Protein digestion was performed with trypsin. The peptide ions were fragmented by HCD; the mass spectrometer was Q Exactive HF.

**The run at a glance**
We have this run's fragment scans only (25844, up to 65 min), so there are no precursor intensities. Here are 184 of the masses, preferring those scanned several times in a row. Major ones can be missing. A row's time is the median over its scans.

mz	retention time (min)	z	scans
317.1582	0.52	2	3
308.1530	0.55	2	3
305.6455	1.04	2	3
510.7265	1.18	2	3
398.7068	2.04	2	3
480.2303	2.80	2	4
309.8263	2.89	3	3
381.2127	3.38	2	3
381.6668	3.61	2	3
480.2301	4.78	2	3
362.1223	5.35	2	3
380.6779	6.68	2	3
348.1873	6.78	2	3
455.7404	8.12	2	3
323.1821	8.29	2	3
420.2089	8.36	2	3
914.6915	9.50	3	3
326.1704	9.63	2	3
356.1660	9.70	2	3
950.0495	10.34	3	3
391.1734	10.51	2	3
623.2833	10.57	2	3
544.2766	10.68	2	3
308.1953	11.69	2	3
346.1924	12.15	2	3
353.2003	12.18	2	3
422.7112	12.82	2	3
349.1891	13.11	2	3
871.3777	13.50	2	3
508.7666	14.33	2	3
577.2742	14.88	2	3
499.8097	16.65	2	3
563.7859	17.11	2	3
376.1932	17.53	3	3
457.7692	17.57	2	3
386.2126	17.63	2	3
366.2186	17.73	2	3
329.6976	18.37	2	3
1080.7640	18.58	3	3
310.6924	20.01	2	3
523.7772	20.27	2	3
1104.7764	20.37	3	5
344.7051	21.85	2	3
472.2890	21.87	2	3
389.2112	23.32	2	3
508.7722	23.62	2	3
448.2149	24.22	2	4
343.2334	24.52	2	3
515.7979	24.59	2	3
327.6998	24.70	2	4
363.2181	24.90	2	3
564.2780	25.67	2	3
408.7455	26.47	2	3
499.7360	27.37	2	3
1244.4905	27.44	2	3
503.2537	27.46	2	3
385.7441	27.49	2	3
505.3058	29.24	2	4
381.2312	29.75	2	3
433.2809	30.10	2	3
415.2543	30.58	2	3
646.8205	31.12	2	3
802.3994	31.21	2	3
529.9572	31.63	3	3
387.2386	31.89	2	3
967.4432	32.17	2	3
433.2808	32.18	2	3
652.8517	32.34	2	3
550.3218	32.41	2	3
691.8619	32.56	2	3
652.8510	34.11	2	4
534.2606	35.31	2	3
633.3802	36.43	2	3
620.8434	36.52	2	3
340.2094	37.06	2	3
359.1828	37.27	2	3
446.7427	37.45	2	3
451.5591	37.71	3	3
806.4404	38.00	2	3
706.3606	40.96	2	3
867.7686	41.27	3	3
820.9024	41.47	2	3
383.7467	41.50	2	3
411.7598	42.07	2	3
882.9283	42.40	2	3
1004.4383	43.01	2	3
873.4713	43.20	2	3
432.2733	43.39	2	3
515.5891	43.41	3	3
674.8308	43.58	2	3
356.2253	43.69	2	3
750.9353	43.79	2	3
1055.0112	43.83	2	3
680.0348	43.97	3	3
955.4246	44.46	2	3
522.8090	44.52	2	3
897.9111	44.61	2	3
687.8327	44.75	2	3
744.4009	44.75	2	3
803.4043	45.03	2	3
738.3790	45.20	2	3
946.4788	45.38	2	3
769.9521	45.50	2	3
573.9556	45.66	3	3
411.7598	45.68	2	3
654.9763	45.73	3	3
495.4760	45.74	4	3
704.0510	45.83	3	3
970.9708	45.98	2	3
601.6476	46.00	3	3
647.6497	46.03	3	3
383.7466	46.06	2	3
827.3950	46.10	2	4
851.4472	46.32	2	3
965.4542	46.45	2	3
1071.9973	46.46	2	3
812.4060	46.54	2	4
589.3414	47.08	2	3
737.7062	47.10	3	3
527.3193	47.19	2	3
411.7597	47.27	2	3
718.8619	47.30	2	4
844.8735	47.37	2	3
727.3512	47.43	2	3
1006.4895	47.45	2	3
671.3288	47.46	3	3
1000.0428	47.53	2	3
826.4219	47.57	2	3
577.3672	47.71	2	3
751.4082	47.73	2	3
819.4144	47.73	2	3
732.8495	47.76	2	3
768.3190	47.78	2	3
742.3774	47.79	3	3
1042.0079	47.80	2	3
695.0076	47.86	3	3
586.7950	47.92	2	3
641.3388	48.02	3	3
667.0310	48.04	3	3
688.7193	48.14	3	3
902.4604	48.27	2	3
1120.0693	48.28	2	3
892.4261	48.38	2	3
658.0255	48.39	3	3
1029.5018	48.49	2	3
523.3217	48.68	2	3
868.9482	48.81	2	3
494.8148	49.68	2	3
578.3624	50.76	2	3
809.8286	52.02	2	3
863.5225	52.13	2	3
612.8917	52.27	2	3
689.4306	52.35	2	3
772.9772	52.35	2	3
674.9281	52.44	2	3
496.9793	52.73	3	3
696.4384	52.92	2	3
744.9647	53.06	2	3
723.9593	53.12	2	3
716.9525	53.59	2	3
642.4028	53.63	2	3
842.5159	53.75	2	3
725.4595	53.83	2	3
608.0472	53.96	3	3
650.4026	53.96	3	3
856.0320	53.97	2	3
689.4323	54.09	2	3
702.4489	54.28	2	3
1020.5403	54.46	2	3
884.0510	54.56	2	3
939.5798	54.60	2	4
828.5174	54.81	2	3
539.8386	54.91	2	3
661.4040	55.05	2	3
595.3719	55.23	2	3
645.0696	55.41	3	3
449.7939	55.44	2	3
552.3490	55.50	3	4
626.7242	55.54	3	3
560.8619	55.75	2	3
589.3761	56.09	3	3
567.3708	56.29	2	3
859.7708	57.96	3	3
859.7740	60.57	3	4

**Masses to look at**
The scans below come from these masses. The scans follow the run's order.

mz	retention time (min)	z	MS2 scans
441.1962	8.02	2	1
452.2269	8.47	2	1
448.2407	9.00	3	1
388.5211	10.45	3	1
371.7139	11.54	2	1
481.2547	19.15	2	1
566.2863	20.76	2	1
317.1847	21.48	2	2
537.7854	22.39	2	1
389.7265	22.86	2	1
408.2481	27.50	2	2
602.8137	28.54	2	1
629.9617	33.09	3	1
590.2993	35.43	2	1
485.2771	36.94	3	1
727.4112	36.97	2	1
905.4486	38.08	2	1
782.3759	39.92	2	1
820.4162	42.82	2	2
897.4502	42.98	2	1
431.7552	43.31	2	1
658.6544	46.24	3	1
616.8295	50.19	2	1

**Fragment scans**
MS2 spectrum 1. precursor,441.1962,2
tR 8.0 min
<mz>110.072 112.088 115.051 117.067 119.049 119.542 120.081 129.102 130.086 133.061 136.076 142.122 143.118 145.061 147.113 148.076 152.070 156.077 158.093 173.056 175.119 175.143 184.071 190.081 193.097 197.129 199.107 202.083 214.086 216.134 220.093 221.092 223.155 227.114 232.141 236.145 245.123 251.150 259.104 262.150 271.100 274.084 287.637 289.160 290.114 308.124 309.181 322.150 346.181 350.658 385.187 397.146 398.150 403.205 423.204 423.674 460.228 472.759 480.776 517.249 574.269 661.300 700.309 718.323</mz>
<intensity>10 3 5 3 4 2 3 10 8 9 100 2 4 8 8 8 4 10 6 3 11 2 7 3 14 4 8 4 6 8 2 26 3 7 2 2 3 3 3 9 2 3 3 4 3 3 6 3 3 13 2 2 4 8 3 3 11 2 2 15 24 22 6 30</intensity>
Suggested sequence: YGSGGGGGGGR, very strong, 99%
Peak labels: {"175.119": "y1", "232.141": "y2", "289.160": "y3", "346.181": "y4", "403.205": "y5", "460.228": "y6", "517.249": "y7", "574.269": "y8", "287.637": "y8++", "661.300": "y9", "718.323": "y10", "221.092": "b2", "308.124": "b3", "158.093": "y1-NH3", "322.150": "y9-H2O++", "700.309": "y10-H2O", "350.658": "y10-H2O++", "290.114": "b3-H2O", "193.097": "a2", "115.051": "internal-GG", "117.067": "internal-GS-CO", "145.061": "internal-GS", "184.071": "internal-GSG-H2O", "202.083": "internal-GSG", "259.104": "internal-GSGG", "112.088": "imm(R-NH3)", "136.076": "imm(Y)"}

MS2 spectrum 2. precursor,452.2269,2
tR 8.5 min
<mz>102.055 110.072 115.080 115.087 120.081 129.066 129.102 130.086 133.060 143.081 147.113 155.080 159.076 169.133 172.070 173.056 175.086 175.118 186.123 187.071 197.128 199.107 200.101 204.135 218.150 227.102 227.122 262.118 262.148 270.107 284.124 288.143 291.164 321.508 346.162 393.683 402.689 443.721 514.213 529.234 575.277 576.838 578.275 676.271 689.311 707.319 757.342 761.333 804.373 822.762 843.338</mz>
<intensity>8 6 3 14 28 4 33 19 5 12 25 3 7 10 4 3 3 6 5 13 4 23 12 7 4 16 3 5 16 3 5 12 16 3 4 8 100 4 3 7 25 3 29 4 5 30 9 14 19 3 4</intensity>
Suggested sequence: VPEGTESGK, moderate, 80%
Peak labels: {"147.113": "y1", "204.135": "y2", "291.164": "y3", "578.275": "y6", "707.319": "y7", "804.373": "y8", "402.689": "y8++", "197.128": "b2", "757.342": "b8", "129.102": "y1-H2O", "130.086": "y1-NH3", "186.123": "y2-H2O", "689.311": "y7-H2O", "393.683": "y8-H2O++", "169.133": "a2", "159.076": "internal-GT", "187.071": "internal-EG", "199.107": "internal-PE-CO", "227.102": "internal-PE", "284.124": "internal-PEG", "514.213": "internal-PEGTE", "102.055": "imm(E)"}

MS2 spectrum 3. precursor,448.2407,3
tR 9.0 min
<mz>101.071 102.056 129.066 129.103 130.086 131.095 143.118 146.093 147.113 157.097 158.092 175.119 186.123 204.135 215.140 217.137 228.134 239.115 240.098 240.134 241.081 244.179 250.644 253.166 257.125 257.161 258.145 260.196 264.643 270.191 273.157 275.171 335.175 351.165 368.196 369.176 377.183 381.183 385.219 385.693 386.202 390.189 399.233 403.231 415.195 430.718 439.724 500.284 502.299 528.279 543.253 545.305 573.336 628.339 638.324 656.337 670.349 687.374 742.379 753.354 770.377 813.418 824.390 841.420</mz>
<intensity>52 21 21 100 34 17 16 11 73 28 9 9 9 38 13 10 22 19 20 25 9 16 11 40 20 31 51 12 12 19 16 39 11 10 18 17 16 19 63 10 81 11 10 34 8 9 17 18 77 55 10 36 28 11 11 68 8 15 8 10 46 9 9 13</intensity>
Suggested sequence: IREEQNAVQQK, very strong, 99%
Peak labels: {"147.113": "y1", "275.171": "y2", "403.231": "y3", "502.299": "y4", "573.336": "y5", "687.374": "y6", "270.191": "b2", "399.233": "b3", "528.279": "b4", "264.643": "b4++", "656.337": "b5", "770.377": "b6", "385.693": "b6++", "841.420": "b7", "129.103": "y1-H2O", "130.086": "y1-NH3", "257.161": "y2-H2O", "258.145": "y2-NH3", "385.219": "y3-H2O", "386.202": "y3-NH3", "670.349": "y6-NH3", "253.166": "b2-NH3", "638.324": "b5-H2O", "753.354": "b6-NH3", "377.183": "b6-NH3++", "824.390": "b7-NH3", "500.284": "a4", "628.339": "a5", "813.418": "a7", "228.134": "internal-VQ", "257.125": "internal-QQ", "415.195": "internal-REE", "543.253": "internal-REEQ", "101.071": "imm(Q)", "102.056": "imm(E)"}

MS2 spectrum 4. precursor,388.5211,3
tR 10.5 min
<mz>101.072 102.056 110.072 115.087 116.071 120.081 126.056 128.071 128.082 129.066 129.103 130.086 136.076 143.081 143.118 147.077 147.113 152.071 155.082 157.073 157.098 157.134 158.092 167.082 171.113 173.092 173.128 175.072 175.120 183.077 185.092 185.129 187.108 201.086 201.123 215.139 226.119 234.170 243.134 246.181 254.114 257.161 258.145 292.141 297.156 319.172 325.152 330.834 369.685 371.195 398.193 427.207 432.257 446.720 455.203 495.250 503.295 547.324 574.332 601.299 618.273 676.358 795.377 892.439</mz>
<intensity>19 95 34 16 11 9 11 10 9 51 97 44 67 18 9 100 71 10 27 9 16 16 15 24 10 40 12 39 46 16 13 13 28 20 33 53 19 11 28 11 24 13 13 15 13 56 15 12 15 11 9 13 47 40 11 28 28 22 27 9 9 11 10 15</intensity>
Suggested sequence: SSPPGHYYQK, very strong, 99%
Peak labels: {"147.113": "y1", "601.299": "y4", "369.685": "y5++", "795.377": "y6", "398.193": "y6++", "892.439": "y7", "446.720": "y7++", "495.250": "y8++", "175.072": "b2", "129.103": "y1-H2O", "130.086": "y1-NH3", "257.161": "y2-H2O", "258.145": "y2-NH3", "254.114": "b3-H2O", "147.077": "a2", "292.141": "internal-PGH", "455.203": "internal-PGHY", "618.273": "internal-PGHYY", "101.072": "imm(Q)", "110.072": "imm(H)", "136.076": "imm(Y)"}

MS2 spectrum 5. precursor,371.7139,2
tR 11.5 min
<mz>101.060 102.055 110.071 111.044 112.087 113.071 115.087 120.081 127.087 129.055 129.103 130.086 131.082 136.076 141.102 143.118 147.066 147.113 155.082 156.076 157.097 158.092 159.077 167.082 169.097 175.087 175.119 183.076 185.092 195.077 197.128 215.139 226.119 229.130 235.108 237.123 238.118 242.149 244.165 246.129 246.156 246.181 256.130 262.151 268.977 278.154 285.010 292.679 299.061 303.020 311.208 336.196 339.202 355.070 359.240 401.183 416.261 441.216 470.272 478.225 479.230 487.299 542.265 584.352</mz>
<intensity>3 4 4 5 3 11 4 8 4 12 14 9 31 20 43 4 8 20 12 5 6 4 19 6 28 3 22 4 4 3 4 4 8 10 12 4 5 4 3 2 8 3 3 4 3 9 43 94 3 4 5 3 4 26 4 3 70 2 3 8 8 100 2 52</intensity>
Suggested sequence: ASPAGIAR, very strong, 98%
Peak labels: {"175.119": "y1", "246.156": "y2", "359.240": "y3", "416.261": "y4", "487.299": "y5", "584.352": "y6", "292.679": "y6++", "336.196": "y7++", "159.077": "b2", "256.130": "b3", "158.092": "y1-NH3", "229.130": "y2-NH3", "470.272": "y5-NH3", "238.118": "b3-H2O", "131.082": "a2", "141.102": "internal-PA-CO", "157.097": "internal-SP-CO", "167.082": "internal-SP-H2O", "169.097": "internal-PA", "185.092": "internal-SP", "226.119": "internal-PAG", "242.149": "internal-AGI", "339.202": "internal-PAGI", "112.087": "imm(R-NH3)"}

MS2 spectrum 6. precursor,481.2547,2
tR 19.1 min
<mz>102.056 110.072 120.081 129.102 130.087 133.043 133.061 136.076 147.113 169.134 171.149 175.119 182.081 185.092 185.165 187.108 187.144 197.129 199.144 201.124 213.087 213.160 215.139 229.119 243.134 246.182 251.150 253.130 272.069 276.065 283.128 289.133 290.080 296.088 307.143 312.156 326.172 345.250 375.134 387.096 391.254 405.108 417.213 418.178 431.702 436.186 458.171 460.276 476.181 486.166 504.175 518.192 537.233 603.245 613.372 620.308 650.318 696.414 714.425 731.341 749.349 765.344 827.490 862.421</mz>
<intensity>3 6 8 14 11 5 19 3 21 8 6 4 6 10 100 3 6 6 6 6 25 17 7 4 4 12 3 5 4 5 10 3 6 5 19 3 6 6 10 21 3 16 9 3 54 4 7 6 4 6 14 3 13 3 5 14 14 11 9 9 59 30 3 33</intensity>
Suggested sequence: VIEC(+57.02)DVVK, very strong, 99%
Peak labels: {"147.113": "y1", "246.182": "y2", "345.250": "y3", "460.276": "y4", "620.308": "y5", "749.349": "y6", "213.160": "b2", "129.102": "y1-H2O", "130.087": "y1-NH3", "731.341": "y6-H2O", "185.165": "a2", "375.134": "internal-C(+57.02)DV", "387.096": "internal-EC(+57.02)D-H2O", "405.108": "internal-EC(+57.02)D", "504.175": "internal-EC(+57.02)DV", "518.192": "internal-IEC(+57.02)D", "102.056": "imm(E)", "133.043": "imm(C(cam))"}
Apparently also in the isolation window: VPDITEC(+57.02)K, 2+, precursor 481.24. Ions: b2 197.129, y2 307.143, b3 312.156, y3 436.186, y4 537.233, y5 650.318, y6 765.344

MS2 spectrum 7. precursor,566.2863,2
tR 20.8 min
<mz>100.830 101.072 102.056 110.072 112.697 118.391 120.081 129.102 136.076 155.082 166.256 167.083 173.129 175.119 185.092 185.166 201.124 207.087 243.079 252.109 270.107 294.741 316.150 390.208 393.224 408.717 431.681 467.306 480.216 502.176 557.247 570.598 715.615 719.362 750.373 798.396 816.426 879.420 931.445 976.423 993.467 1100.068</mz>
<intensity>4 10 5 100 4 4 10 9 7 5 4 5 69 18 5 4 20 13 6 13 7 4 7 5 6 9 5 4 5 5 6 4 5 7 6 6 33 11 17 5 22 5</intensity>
Suggested sequence: TVDPSELSQR, very strong, 99%
Peak labels: {"175.119": "y1", "390.208": "y3", "719.362": "y6", "816.426": "y7", "408.717": "y7++", "931.445": "y8", "201.124": "b2", "316.150": "b3", "798.396": "y7-H2O", "173.129": "a2", "101.072": "imm(Q)", "102.056": "imm(E)"}

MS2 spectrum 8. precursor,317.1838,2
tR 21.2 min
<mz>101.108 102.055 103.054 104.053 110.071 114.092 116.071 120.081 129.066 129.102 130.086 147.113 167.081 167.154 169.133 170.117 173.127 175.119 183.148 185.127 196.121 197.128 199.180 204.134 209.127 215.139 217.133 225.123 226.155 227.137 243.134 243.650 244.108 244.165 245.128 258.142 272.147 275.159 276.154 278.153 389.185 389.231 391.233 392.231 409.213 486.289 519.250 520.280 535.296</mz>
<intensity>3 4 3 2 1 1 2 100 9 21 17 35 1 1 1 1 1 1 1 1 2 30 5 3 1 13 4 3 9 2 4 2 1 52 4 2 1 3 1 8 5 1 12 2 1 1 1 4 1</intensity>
Suggested sequence: unidentified

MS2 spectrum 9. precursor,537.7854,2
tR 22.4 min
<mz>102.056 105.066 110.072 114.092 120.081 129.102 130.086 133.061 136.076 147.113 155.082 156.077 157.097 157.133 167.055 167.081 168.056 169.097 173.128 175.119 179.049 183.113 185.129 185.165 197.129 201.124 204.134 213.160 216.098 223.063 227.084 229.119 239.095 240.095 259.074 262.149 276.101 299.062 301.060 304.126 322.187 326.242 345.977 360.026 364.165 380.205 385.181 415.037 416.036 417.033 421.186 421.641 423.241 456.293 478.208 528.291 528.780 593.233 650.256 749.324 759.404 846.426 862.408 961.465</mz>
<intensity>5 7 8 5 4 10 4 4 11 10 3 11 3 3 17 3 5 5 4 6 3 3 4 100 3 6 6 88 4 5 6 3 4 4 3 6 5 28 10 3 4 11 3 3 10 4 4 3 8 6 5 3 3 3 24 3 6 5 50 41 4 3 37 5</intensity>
Suggested sequence: IVIVGDGGC(+57.02)GK, very strong, 99%
Peak labels: {"147.113": "y1", "204.134": "y2", "364.165": "y3", "421.186": "y4", "478.208": "y5", "593.233": "y6", "650.256": "y7", "749.324": "y8", "862.408": "y9", "213.160": "b2", "326.242": "b3", "129.102": "y1-H2O", "130.086": "y1-NH3", "185.165": "a2", "528.780": "prec-H2O++", "157.097": "internal-VG"}

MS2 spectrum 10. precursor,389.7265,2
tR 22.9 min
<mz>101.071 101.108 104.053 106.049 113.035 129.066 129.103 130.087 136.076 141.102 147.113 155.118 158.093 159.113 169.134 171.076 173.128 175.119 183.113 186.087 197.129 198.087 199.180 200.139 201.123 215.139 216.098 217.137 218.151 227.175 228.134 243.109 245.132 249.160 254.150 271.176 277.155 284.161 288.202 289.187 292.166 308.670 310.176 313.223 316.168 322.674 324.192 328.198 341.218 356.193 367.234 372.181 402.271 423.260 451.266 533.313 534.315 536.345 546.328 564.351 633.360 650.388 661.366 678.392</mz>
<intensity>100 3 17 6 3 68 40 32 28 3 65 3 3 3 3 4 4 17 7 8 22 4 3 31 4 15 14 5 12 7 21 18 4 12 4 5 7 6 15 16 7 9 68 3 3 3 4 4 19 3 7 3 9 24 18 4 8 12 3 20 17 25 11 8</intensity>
Suggested sequence: GANLLYK, very strong, 98%
Peak labels: {"147.113": "y1", "310.176": "y2", "423.260": "y3", "536.345": "y4", "650.388": "y5", "129.066": "b2", "243.109": "b3", "356.193": "b4", "129.103": "y1-H2O", "130.087": "y1-NH3", "292.166": "y2-H2O", "633.360": "y5-NH3", "451.266": "b5-H2O", "101.071": "a2", "328.198": "a4", "158.093": "internal-AN-CO", "186.087": "internal-AN", "199.180": "internal-LL-CO", "200.139": "internal-NL-CO", "227.175": "internal-LL", "228.134": "internal-NL", "249.160": "internal-LY-CO", "277.155": "internal-LY", "341.218": "internal-NLL", "101.108": "imm(K)", "136.076": "imm(Y)"}

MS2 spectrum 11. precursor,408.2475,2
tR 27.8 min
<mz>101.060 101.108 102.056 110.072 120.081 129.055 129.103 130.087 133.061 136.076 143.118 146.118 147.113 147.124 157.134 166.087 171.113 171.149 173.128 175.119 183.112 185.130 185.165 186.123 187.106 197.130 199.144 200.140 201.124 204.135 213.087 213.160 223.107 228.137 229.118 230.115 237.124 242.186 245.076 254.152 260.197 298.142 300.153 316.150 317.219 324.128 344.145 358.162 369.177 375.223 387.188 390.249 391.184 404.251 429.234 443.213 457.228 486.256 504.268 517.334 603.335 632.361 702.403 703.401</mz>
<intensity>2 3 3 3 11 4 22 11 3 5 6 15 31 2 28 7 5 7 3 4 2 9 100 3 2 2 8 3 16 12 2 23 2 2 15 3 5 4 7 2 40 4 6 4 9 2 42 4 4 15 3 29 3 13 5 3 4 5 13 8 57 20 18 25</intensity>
Suggested sequence: LVVEDLK, very strong, 99%
Peak labels: {"147.113": "y1", "260.197": "y2", "375.223": "y3", "504.268": "y4", "603.335": "y5", "702.403": "y6", "213.160": "b2", "129.103": "y1-H2O", "130.087": "y1-NH3", "242.186": "y2-H2O", "486.256": "y4-H2O", "185.165": "a2", "171.149": "internal-VV-CO", "199.144": "internal-VV", "201.124": "internal-VE-CO", "229.118": "internal-VE", "245.076": "internal-ED", "344.145": "internal-VED", "358.162": "internal-EDL", "443.213": "internal-VVED", "457.228": "internal-VEDL", "101.108": "imm(K)", "102.056": "imm(E)"}

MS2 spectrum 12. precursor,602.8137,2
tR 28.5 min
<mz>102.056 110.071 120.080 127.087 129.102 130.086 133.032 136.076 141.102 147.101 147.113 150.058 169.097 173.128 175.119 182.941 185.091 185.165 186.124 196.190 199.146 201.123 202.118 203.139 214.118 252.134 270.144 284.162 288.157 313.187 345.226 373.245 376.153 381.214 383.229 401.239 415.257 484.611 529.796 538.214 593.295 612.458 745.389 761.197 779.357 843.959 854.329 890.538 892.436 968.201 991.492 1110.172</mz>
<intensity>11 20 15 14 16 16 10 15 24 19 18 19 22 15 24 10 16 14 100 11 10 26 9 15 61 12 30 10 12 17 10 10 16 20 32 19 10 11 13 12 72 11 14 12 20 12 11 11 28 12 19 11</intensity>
Suggested sequence: NVVLADPDYAK, very strong, 99%
Peak labels: {"147.113": "y1", "381.214": "y3", "593.295": "y5", "779.357": "y7", "892.436": "y8", "214.118": "b2", "313.187": "b3", "129.102": "y1-H2O", "130.086": "y1-NH3", "201.123": "y2-NH3", "186.124": "a2", "376.153": "internal-PDY", "136.076": "imm(Y)"}

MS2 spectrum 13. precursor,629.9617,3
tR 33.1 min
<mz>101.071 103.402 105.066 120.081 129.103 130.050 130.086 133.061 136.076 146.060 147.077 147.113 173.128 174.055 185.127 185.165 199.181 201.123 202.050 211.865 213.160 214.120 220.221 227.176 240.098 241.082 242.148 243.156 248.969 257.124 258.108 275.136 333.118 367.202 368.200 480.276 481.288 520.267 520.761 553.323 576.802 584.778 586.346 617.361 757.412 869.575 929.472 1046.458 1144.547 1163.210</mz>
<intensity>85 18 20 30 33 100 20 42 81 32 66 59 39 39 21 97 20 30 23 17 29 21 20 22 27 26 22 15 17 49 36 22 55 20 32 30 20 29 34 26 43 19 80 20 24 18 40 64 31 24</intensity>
Suggested sequence: no peptide assigned

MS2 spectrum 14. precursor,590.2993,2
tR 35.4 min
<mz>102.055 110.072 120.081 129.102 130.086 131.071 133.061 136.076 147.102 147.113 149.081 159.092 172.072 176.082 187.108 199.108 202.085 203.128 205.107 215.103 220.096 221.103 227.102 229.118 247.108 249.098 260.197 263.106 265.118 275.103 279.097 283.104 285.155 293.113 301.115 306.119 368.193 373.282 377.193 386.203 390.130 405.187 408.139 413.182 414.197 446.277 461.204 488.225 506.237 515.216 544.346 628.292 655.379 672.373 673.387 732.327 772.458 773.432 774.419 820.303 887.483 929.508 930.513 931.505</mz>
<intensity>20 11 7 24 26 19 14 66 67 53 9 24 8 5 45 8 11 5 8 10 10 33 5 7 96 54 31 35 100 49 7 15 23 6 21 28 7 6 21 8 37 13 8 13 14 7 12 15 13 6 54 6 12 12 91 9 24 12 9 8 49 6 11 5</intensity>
Suggested sequence: EYDVEGNLLK, very strong, 99%
Peak labels: {"147.113": "y1", "260.197": "y2", "373.282": "y3", "544.346": "y5", "673.387": "y6", "772.458": "y7", "887.483": "y8", "293.113": "b2", "408.139": "b3", "129.102": "y1-H2O", "130.086": "y1-NH3", "655.379": "y6-H2O", "275.103": "b2-H2O", "390.130": "b3-H2O", "102.055": "a1", "265.118": "a2", "172.072": "internal-GN", "187.108": "internal-DV-CO", "215.103": "internal-DV", "229.118": "internal-VE", "279.097": "internal-YD", "283.104": "internal-EGN-H2O", "285.155": "internal-GNL", "301.115": "internal-EGN", "414.197": "internal-EGNL", "136.076": "imm(Y)"}

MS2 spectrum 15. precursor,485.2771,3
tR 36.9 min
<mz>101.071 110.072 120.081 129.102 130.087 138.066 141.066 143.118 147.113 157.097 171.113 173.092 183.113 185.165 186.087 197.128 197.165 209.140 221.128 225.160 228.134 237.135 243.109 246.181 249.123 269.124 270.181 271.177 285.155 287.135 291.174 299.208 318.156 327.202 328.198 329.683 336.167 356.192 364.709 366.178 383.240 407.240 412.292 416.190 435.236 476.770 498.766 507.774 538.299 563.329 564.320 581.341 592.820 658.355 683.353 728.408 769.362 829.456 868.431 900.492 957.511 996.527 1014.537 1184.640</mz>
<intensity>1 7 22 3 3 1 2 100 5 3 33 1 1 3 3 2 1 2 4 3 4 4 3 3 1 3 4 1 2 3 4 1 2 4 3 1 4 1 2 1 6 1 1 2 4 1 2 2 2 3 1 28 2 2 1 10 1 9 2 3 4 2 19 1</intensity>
Suggested sequence: GIVGIGGATFPTHVK, very strong, 99%
Peak labels: {"147.113": "y1", "246.181": "y2", "383.240": "y3", "581.341": "y5", "291.174": "y5++", "728.408": "y6", "364.709": "y6++", "829.456": "y7", "900.492": "y8", "957.511": "y9", "1014.537": "y10", "507.774": "y10++", "564.320": "y11++", "1184.640": "y12", "592.820": "y12++", "171.113": "b2", "270.181": "b3", "327.202": "b4", "129.102": "y1-H2O", "130.087": "y1-NH3", "563.329": "y5-H2O", "356.192": "y6-NH3++", "996.527": "y10-H2O", "498.766": "y10-H2O++", "143.118": "a2", "299.208": "a4", "157.097": "internal-VG", "173.092": "internal-AT", "186.087": "internal-GGA", "209.140": "internal-HV-CO", "221.128": "internal-TF-CO", "228.134": "internal-GIG", "237.135": "internal-HV", "249.123": "internal-TF", "285.155": "internal-GIGG", "287.135": "internal-GGAT", "318.156": "internal-PTH-H2O", "336.167": "internal-PTH", "435.236": "internal-PTHV", "110.072": "imm(H)", "120.081": "imm(F)"}

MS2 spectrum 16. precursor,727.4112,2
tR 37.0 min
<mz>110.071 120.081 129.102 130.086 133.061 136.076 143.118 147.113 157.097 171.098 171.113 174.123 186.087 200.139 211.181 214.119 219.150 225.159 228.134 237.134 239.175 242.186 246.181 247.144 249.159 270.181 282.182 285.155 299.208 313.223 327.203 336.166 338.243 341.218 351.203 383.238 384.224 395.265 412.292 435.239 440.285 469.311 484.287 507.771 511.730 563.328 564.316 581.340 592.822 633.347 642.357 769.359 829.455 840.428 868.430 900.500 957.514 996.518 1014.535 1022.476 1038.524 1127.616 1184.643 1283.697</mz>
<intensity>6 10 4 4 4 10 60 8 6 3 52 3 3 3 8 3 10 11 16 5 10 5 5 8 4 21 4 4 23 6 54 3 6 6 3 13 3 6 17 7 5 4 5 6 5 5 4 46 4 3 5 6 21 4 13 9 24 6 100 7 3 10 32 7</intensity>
The same neutral mass as scan 15, in a different charge state and at about the same time. Shared peaks include scan 15's y7, y8, y9, y10, y10++, y11++, y12 and y12++.
Suggested sequence: GIVGIGGATFPTHVK, very strong, 99%
Peak labels: {"147.113": "y1", "246.181": "y2", "383.238": "y3", "484.287": "y4", "581.340": "y5", "829.455": "y7", "900.500": "y8", "957.514": "y9", "1014.535": "y10", "507.771": "y10++", "1127.616": "y11", "564.316": "y11++", "1184.643": "y12", "592.822": "y12++", "1283.697": "y13", "642.357": "y13++", "171.113": "b2", "270.181": "b3", "327.203": "b4", "440.285": "b5", "129.102": "y1-H2O", "130.086": "y1-NH3", "563.328": "y5-H2O", "996.518": "y10-H2O", "633.347": "y13-H2O++", "143.118": "a2", "242.186": "a3", "299.208": "a4", "412.292": "a5", "157.097": "internal-VG", "186.087": "internal-GGA", "228.134": "internal-GIG", "237.134": "internal-HV", "285.155": "internal-GIGG", "336.166": "internal-PTH", "110.071": "imm(H)", "120.081": "imm(F)"}

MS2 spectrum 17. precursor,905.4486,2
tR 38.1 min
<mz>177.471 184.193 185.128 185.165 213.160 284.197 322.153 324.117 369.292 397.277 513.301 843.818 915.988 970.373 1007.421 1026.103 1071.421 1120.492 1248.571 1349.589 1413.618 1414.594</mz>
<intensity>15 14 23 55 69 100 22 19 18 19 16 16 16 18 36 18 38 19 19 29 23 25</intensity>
Suggested sequence: VIAITQLTSTSEEDM(+15.99)R, strong, 90%
Peak labels: {"322.153": "y2", "970.373": "y8", "1071.421": "y9", "1413.618": "y12", "213.160": "b2", "284.197": "b3", "397.277": "b4", "1007.421": "y9-CH4SO", "1248.571": "y11-CH4SO", "185.165": "a2", "185.128": "internal-IA"}

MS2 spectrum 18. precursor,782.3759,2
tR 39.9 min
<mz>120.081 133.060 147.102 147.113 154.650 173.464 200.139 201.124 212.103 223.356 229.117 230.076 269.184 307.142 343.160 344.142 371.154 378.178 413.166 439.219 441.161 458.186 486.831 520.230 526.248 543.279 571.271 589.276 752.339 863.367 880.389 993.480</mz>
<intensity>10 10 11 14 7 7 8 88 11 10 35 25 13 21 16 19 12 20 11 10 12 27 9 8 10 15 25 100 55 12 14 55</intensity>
Suggested sequence: DIDNIIQYPNAC(+57.02)K, very strong, 99%
Peak labels: {"147.113": "y1", "307.142": "y2", "378.178": "y3", "589.276": "y5", "752.339": "y6", "880.389": "y7", "993.480": "y8", "229.117": "b2", "344.142": "b3", "458.186": "b4", "571.271": "b5", "863.367": "y7-NH3", "441.161": "b4-NH3", "201.124": "a2", "543.279": "a5", "212.103": "internal-PN", "230.076": "internal-DN", "343.160": "internal-IDN"}

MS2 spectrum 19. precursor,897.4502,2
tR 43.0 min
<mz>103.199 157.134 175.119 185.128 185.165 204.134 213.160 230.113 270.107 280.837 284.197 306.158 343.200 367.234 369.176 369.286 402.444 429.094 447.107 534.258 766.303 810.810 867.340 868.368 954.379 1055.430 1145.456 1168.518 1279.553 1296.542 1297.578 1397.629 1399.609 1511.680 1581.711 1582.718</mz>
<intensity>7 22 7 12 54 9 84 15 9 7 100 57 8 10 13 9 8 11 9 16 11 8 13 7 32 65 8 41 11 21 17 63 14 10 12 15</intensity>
Against scan 17, this peptide measures about 16.00 Da lighter. Recurring here: scan 17's b2 and b3. Moved by the same mass: scan 17's y2 to 306.158, y8 to 954.379, y9 to 1055.430, y12 to 1397.629.
Suggested sequence: VIAITQLTSTSEEDMR, very strong, 99%
Peak labels: {"175.119": "y1", "306.158": "y2", "766.303": "y6", "867.340": "y7", "954.379": "y8", "1055.430": "y9", "1168.518": "y10", "1397.629": "y12", "213.160": "b2", "284.197": "b3", "1279.553": "y11-NH3", "185.165": "a2", "157.134": "internal-IA-CO", "185.128": "internal-IA", "230.113": "internal-TQ"}

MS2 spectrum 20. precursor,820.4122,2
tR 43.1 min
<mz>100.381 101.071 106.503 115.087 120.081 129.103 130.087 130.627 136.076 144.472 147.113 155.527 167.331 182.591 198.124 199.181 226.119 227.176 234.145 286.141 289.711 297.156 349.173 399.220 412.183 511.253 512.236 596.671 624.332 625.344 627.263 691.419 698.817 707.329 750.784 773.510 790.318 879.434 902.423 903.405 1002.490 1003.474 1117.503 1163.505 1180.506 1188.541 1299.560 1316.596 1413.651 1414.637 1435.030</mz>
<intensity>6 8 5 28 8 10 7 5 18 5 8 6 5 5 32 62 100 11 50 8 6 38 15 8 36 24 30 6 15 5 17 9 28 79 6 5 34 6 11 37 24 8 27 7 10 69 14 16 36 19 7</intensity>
Suggested sequence: IIPQADVLYDYDSK, very strong, 99%
Peak labels: {"147.113": "y1", "234.145": "y2", "349.173": "y3", "512.236": "y4", "627.263": "y5", "790.318": "y6", "903.405": "y7", "1002.490": "y8", "1117.503": "y9", "1188.541": "y10", "1316.596": "y11", "1413.651": "y12", "707.329": "y12++", "227.176": "b2", "129.103": "y1-H2O", "130.087": "y1-NH3", "1299.560": "y11-NH3", "698.817": "y12-NH3++", "199.181": "a2", "198.124": "internal-PQ-CO", "226.119": "internal-PQ", "286.141": "internal-ADV", "297.156": "internal-PQA", "412.183": "internal-PQAD", "511.253": "internal-PQADV", "624.332": "internal-PQADVL", "101.071": "imm(Q)", "136.076": "imm(Y)"}

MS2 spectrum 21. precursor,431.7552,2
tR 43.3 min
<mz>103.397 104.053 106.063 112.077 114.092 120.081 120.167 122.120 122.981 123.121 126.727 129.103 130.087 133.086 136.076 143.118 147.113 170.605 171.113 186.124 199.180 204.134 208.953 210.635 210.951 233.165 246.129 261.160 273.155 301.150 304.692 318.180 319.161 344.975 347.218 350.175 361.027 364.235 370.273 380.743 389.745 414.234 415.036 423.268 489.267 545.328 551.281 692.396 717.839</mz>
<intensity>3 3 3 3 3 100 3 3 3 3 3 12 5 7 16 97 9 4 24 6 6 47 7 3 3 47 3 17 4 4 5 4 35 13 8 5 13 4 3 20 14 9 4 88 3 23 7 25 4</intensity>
Suggested sequence: GLFIIDGK, moderate, 70%
Peak labels: {"147.113": "y1", "204.134": "y2", "319.161": "y3", "545.328": "y5", "692.396": "y6", "171.113": "b2", "318.180": "b3", "129.103": "y1-H2O", "130.087": "y1-NH3", "186.124": "y2-H2O", "301.150": "y3-H2O", "414.234": "y4-H2O", "143.118": "a2", "233.165": "internal-LF-CO", "261.160": "internal-LF", "489.267": "internal-FIID", "120.081": "imm(F)"}

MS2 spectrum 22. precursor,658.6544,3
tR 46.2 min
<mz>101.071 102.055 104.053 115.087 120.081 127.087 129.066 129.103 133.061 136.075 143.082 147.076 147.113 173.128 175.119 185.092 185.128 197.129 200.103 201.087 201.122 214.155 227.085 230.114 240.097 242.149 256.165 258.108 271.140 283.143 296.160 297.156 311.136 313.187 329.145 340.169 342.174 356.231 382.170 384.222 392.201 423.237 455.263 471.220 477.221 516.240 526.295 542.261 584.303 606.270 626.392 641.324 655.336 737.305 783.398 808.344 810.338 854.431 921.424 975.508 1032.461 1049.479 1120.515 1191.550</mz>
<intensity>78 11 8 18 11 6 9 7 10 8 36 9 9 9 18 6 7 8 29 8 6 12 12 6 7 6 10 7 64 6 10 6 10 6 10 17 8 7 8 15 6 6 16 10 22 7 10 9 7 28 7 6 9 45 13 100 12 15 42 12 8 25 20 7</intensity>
Suggested sequence: AAQIAAEQAAQIAMENGMR, very strong, 99%
Peak labels: {"175.119": "y1", "477.221": "y4", "606.270": "y5", "737.305": "y6", "808.344": "y7", "921.424": "y8", "1049.479": "y9", "1120.515": "y10", "1191.550": "y11", "143.082": "b2", "271.140": "b3", "384.222": "b4", "455.263": "b5", "526.295": "b6", "655.336": "b7", "783.398": "b8", "854.431": "b9", "1032.461": "y9-NH3", "516.240": "y9-H2O++", "115.087": "a2", "185.128": "internal-IA", "200.103": "internal-AQ", "201.087": "internal-AE", "214.155": "internal-QI-CO", "230.114": "internal-EQ-CO", "240.097": "internal-EQ-H2O", "242.149": "internal-QI", "256.165": "internal-IAA", "258.108": "internal-EQ", "311.136": "internal-AEQ-H2O", "313.187": "internal-AQI", "329.145": "internal-AEQ", "101.071": "imm(Q)", "102.055": "imm(E)", "104.053": "imm(M)"}

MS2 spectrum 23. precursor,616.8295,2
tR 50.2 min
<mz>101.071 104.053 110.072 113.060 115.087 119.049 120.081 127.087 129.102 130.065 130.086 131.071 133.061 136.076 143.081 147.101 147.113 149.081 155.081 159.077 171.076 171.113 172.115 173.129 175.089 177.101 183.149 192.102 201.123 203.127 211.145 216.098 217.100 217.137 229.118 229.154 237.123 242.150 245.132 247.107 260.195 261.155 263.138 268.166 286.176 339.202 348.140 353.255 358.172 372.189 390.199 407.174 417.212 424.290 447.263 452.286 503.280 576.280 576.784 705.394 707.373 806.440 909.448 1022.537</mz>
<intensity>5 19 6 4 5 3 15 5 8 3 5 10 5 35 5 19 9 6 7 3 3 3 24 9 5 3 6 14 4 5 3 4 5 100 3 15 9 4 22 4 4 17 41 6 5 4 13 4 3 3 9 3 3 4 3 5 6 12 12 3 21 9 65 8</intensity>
Suggested sequence: AASGAVEVLATPF, weak, 40%
Peak labels: {"263.138": "y2", "143.081": "b2", "358.172": "b5", "417.212": "y4-H2O", "115.087": "a2", "120.081": "imm(F)"}

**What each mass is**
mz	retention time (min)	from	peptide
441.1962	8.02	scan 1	YGSGGGGGGGR
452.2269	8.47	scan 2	VPEGTESGK (uncertain)
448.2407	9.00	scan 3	IREEQNAVQQK
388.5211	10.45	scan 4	SSPPGHYYQK
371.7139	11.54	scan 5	ASPAGIAR
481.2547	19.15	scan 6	VIEC(+57.02)DVVK
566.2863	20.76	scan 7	TVDPSELSQR
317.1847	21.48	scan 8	unknown
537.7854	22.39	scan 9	IVIVGDGGC(+57.02)GK
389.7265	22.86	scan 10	GANLLYK
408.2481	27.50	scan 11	LVVEDLK
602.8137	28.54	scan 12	NVVLADPDYAK
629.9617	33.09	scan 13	unknown
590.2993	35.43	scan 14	EYDVEGNLLK
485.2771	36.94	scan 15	GIVGIGGATFPTHVK
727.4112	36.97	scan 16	GIVGIGGATFPTHVK
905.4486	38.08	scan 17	VIAITQLTSTSEEDM(+15.99)R
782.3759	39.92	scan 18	DIDNIIQYPNAC(+57.02)K
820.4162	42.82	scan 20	IIPQADVLYDYDSK
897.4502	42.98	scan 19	VIAITQLTSTSEEDMR
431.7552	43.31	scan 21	GLFIIDGK (uncertain)
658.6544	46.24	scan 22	AAQIAAEQAAQIAMENGMR
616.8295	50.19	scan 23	AASGAVEVLATPF (only a guess)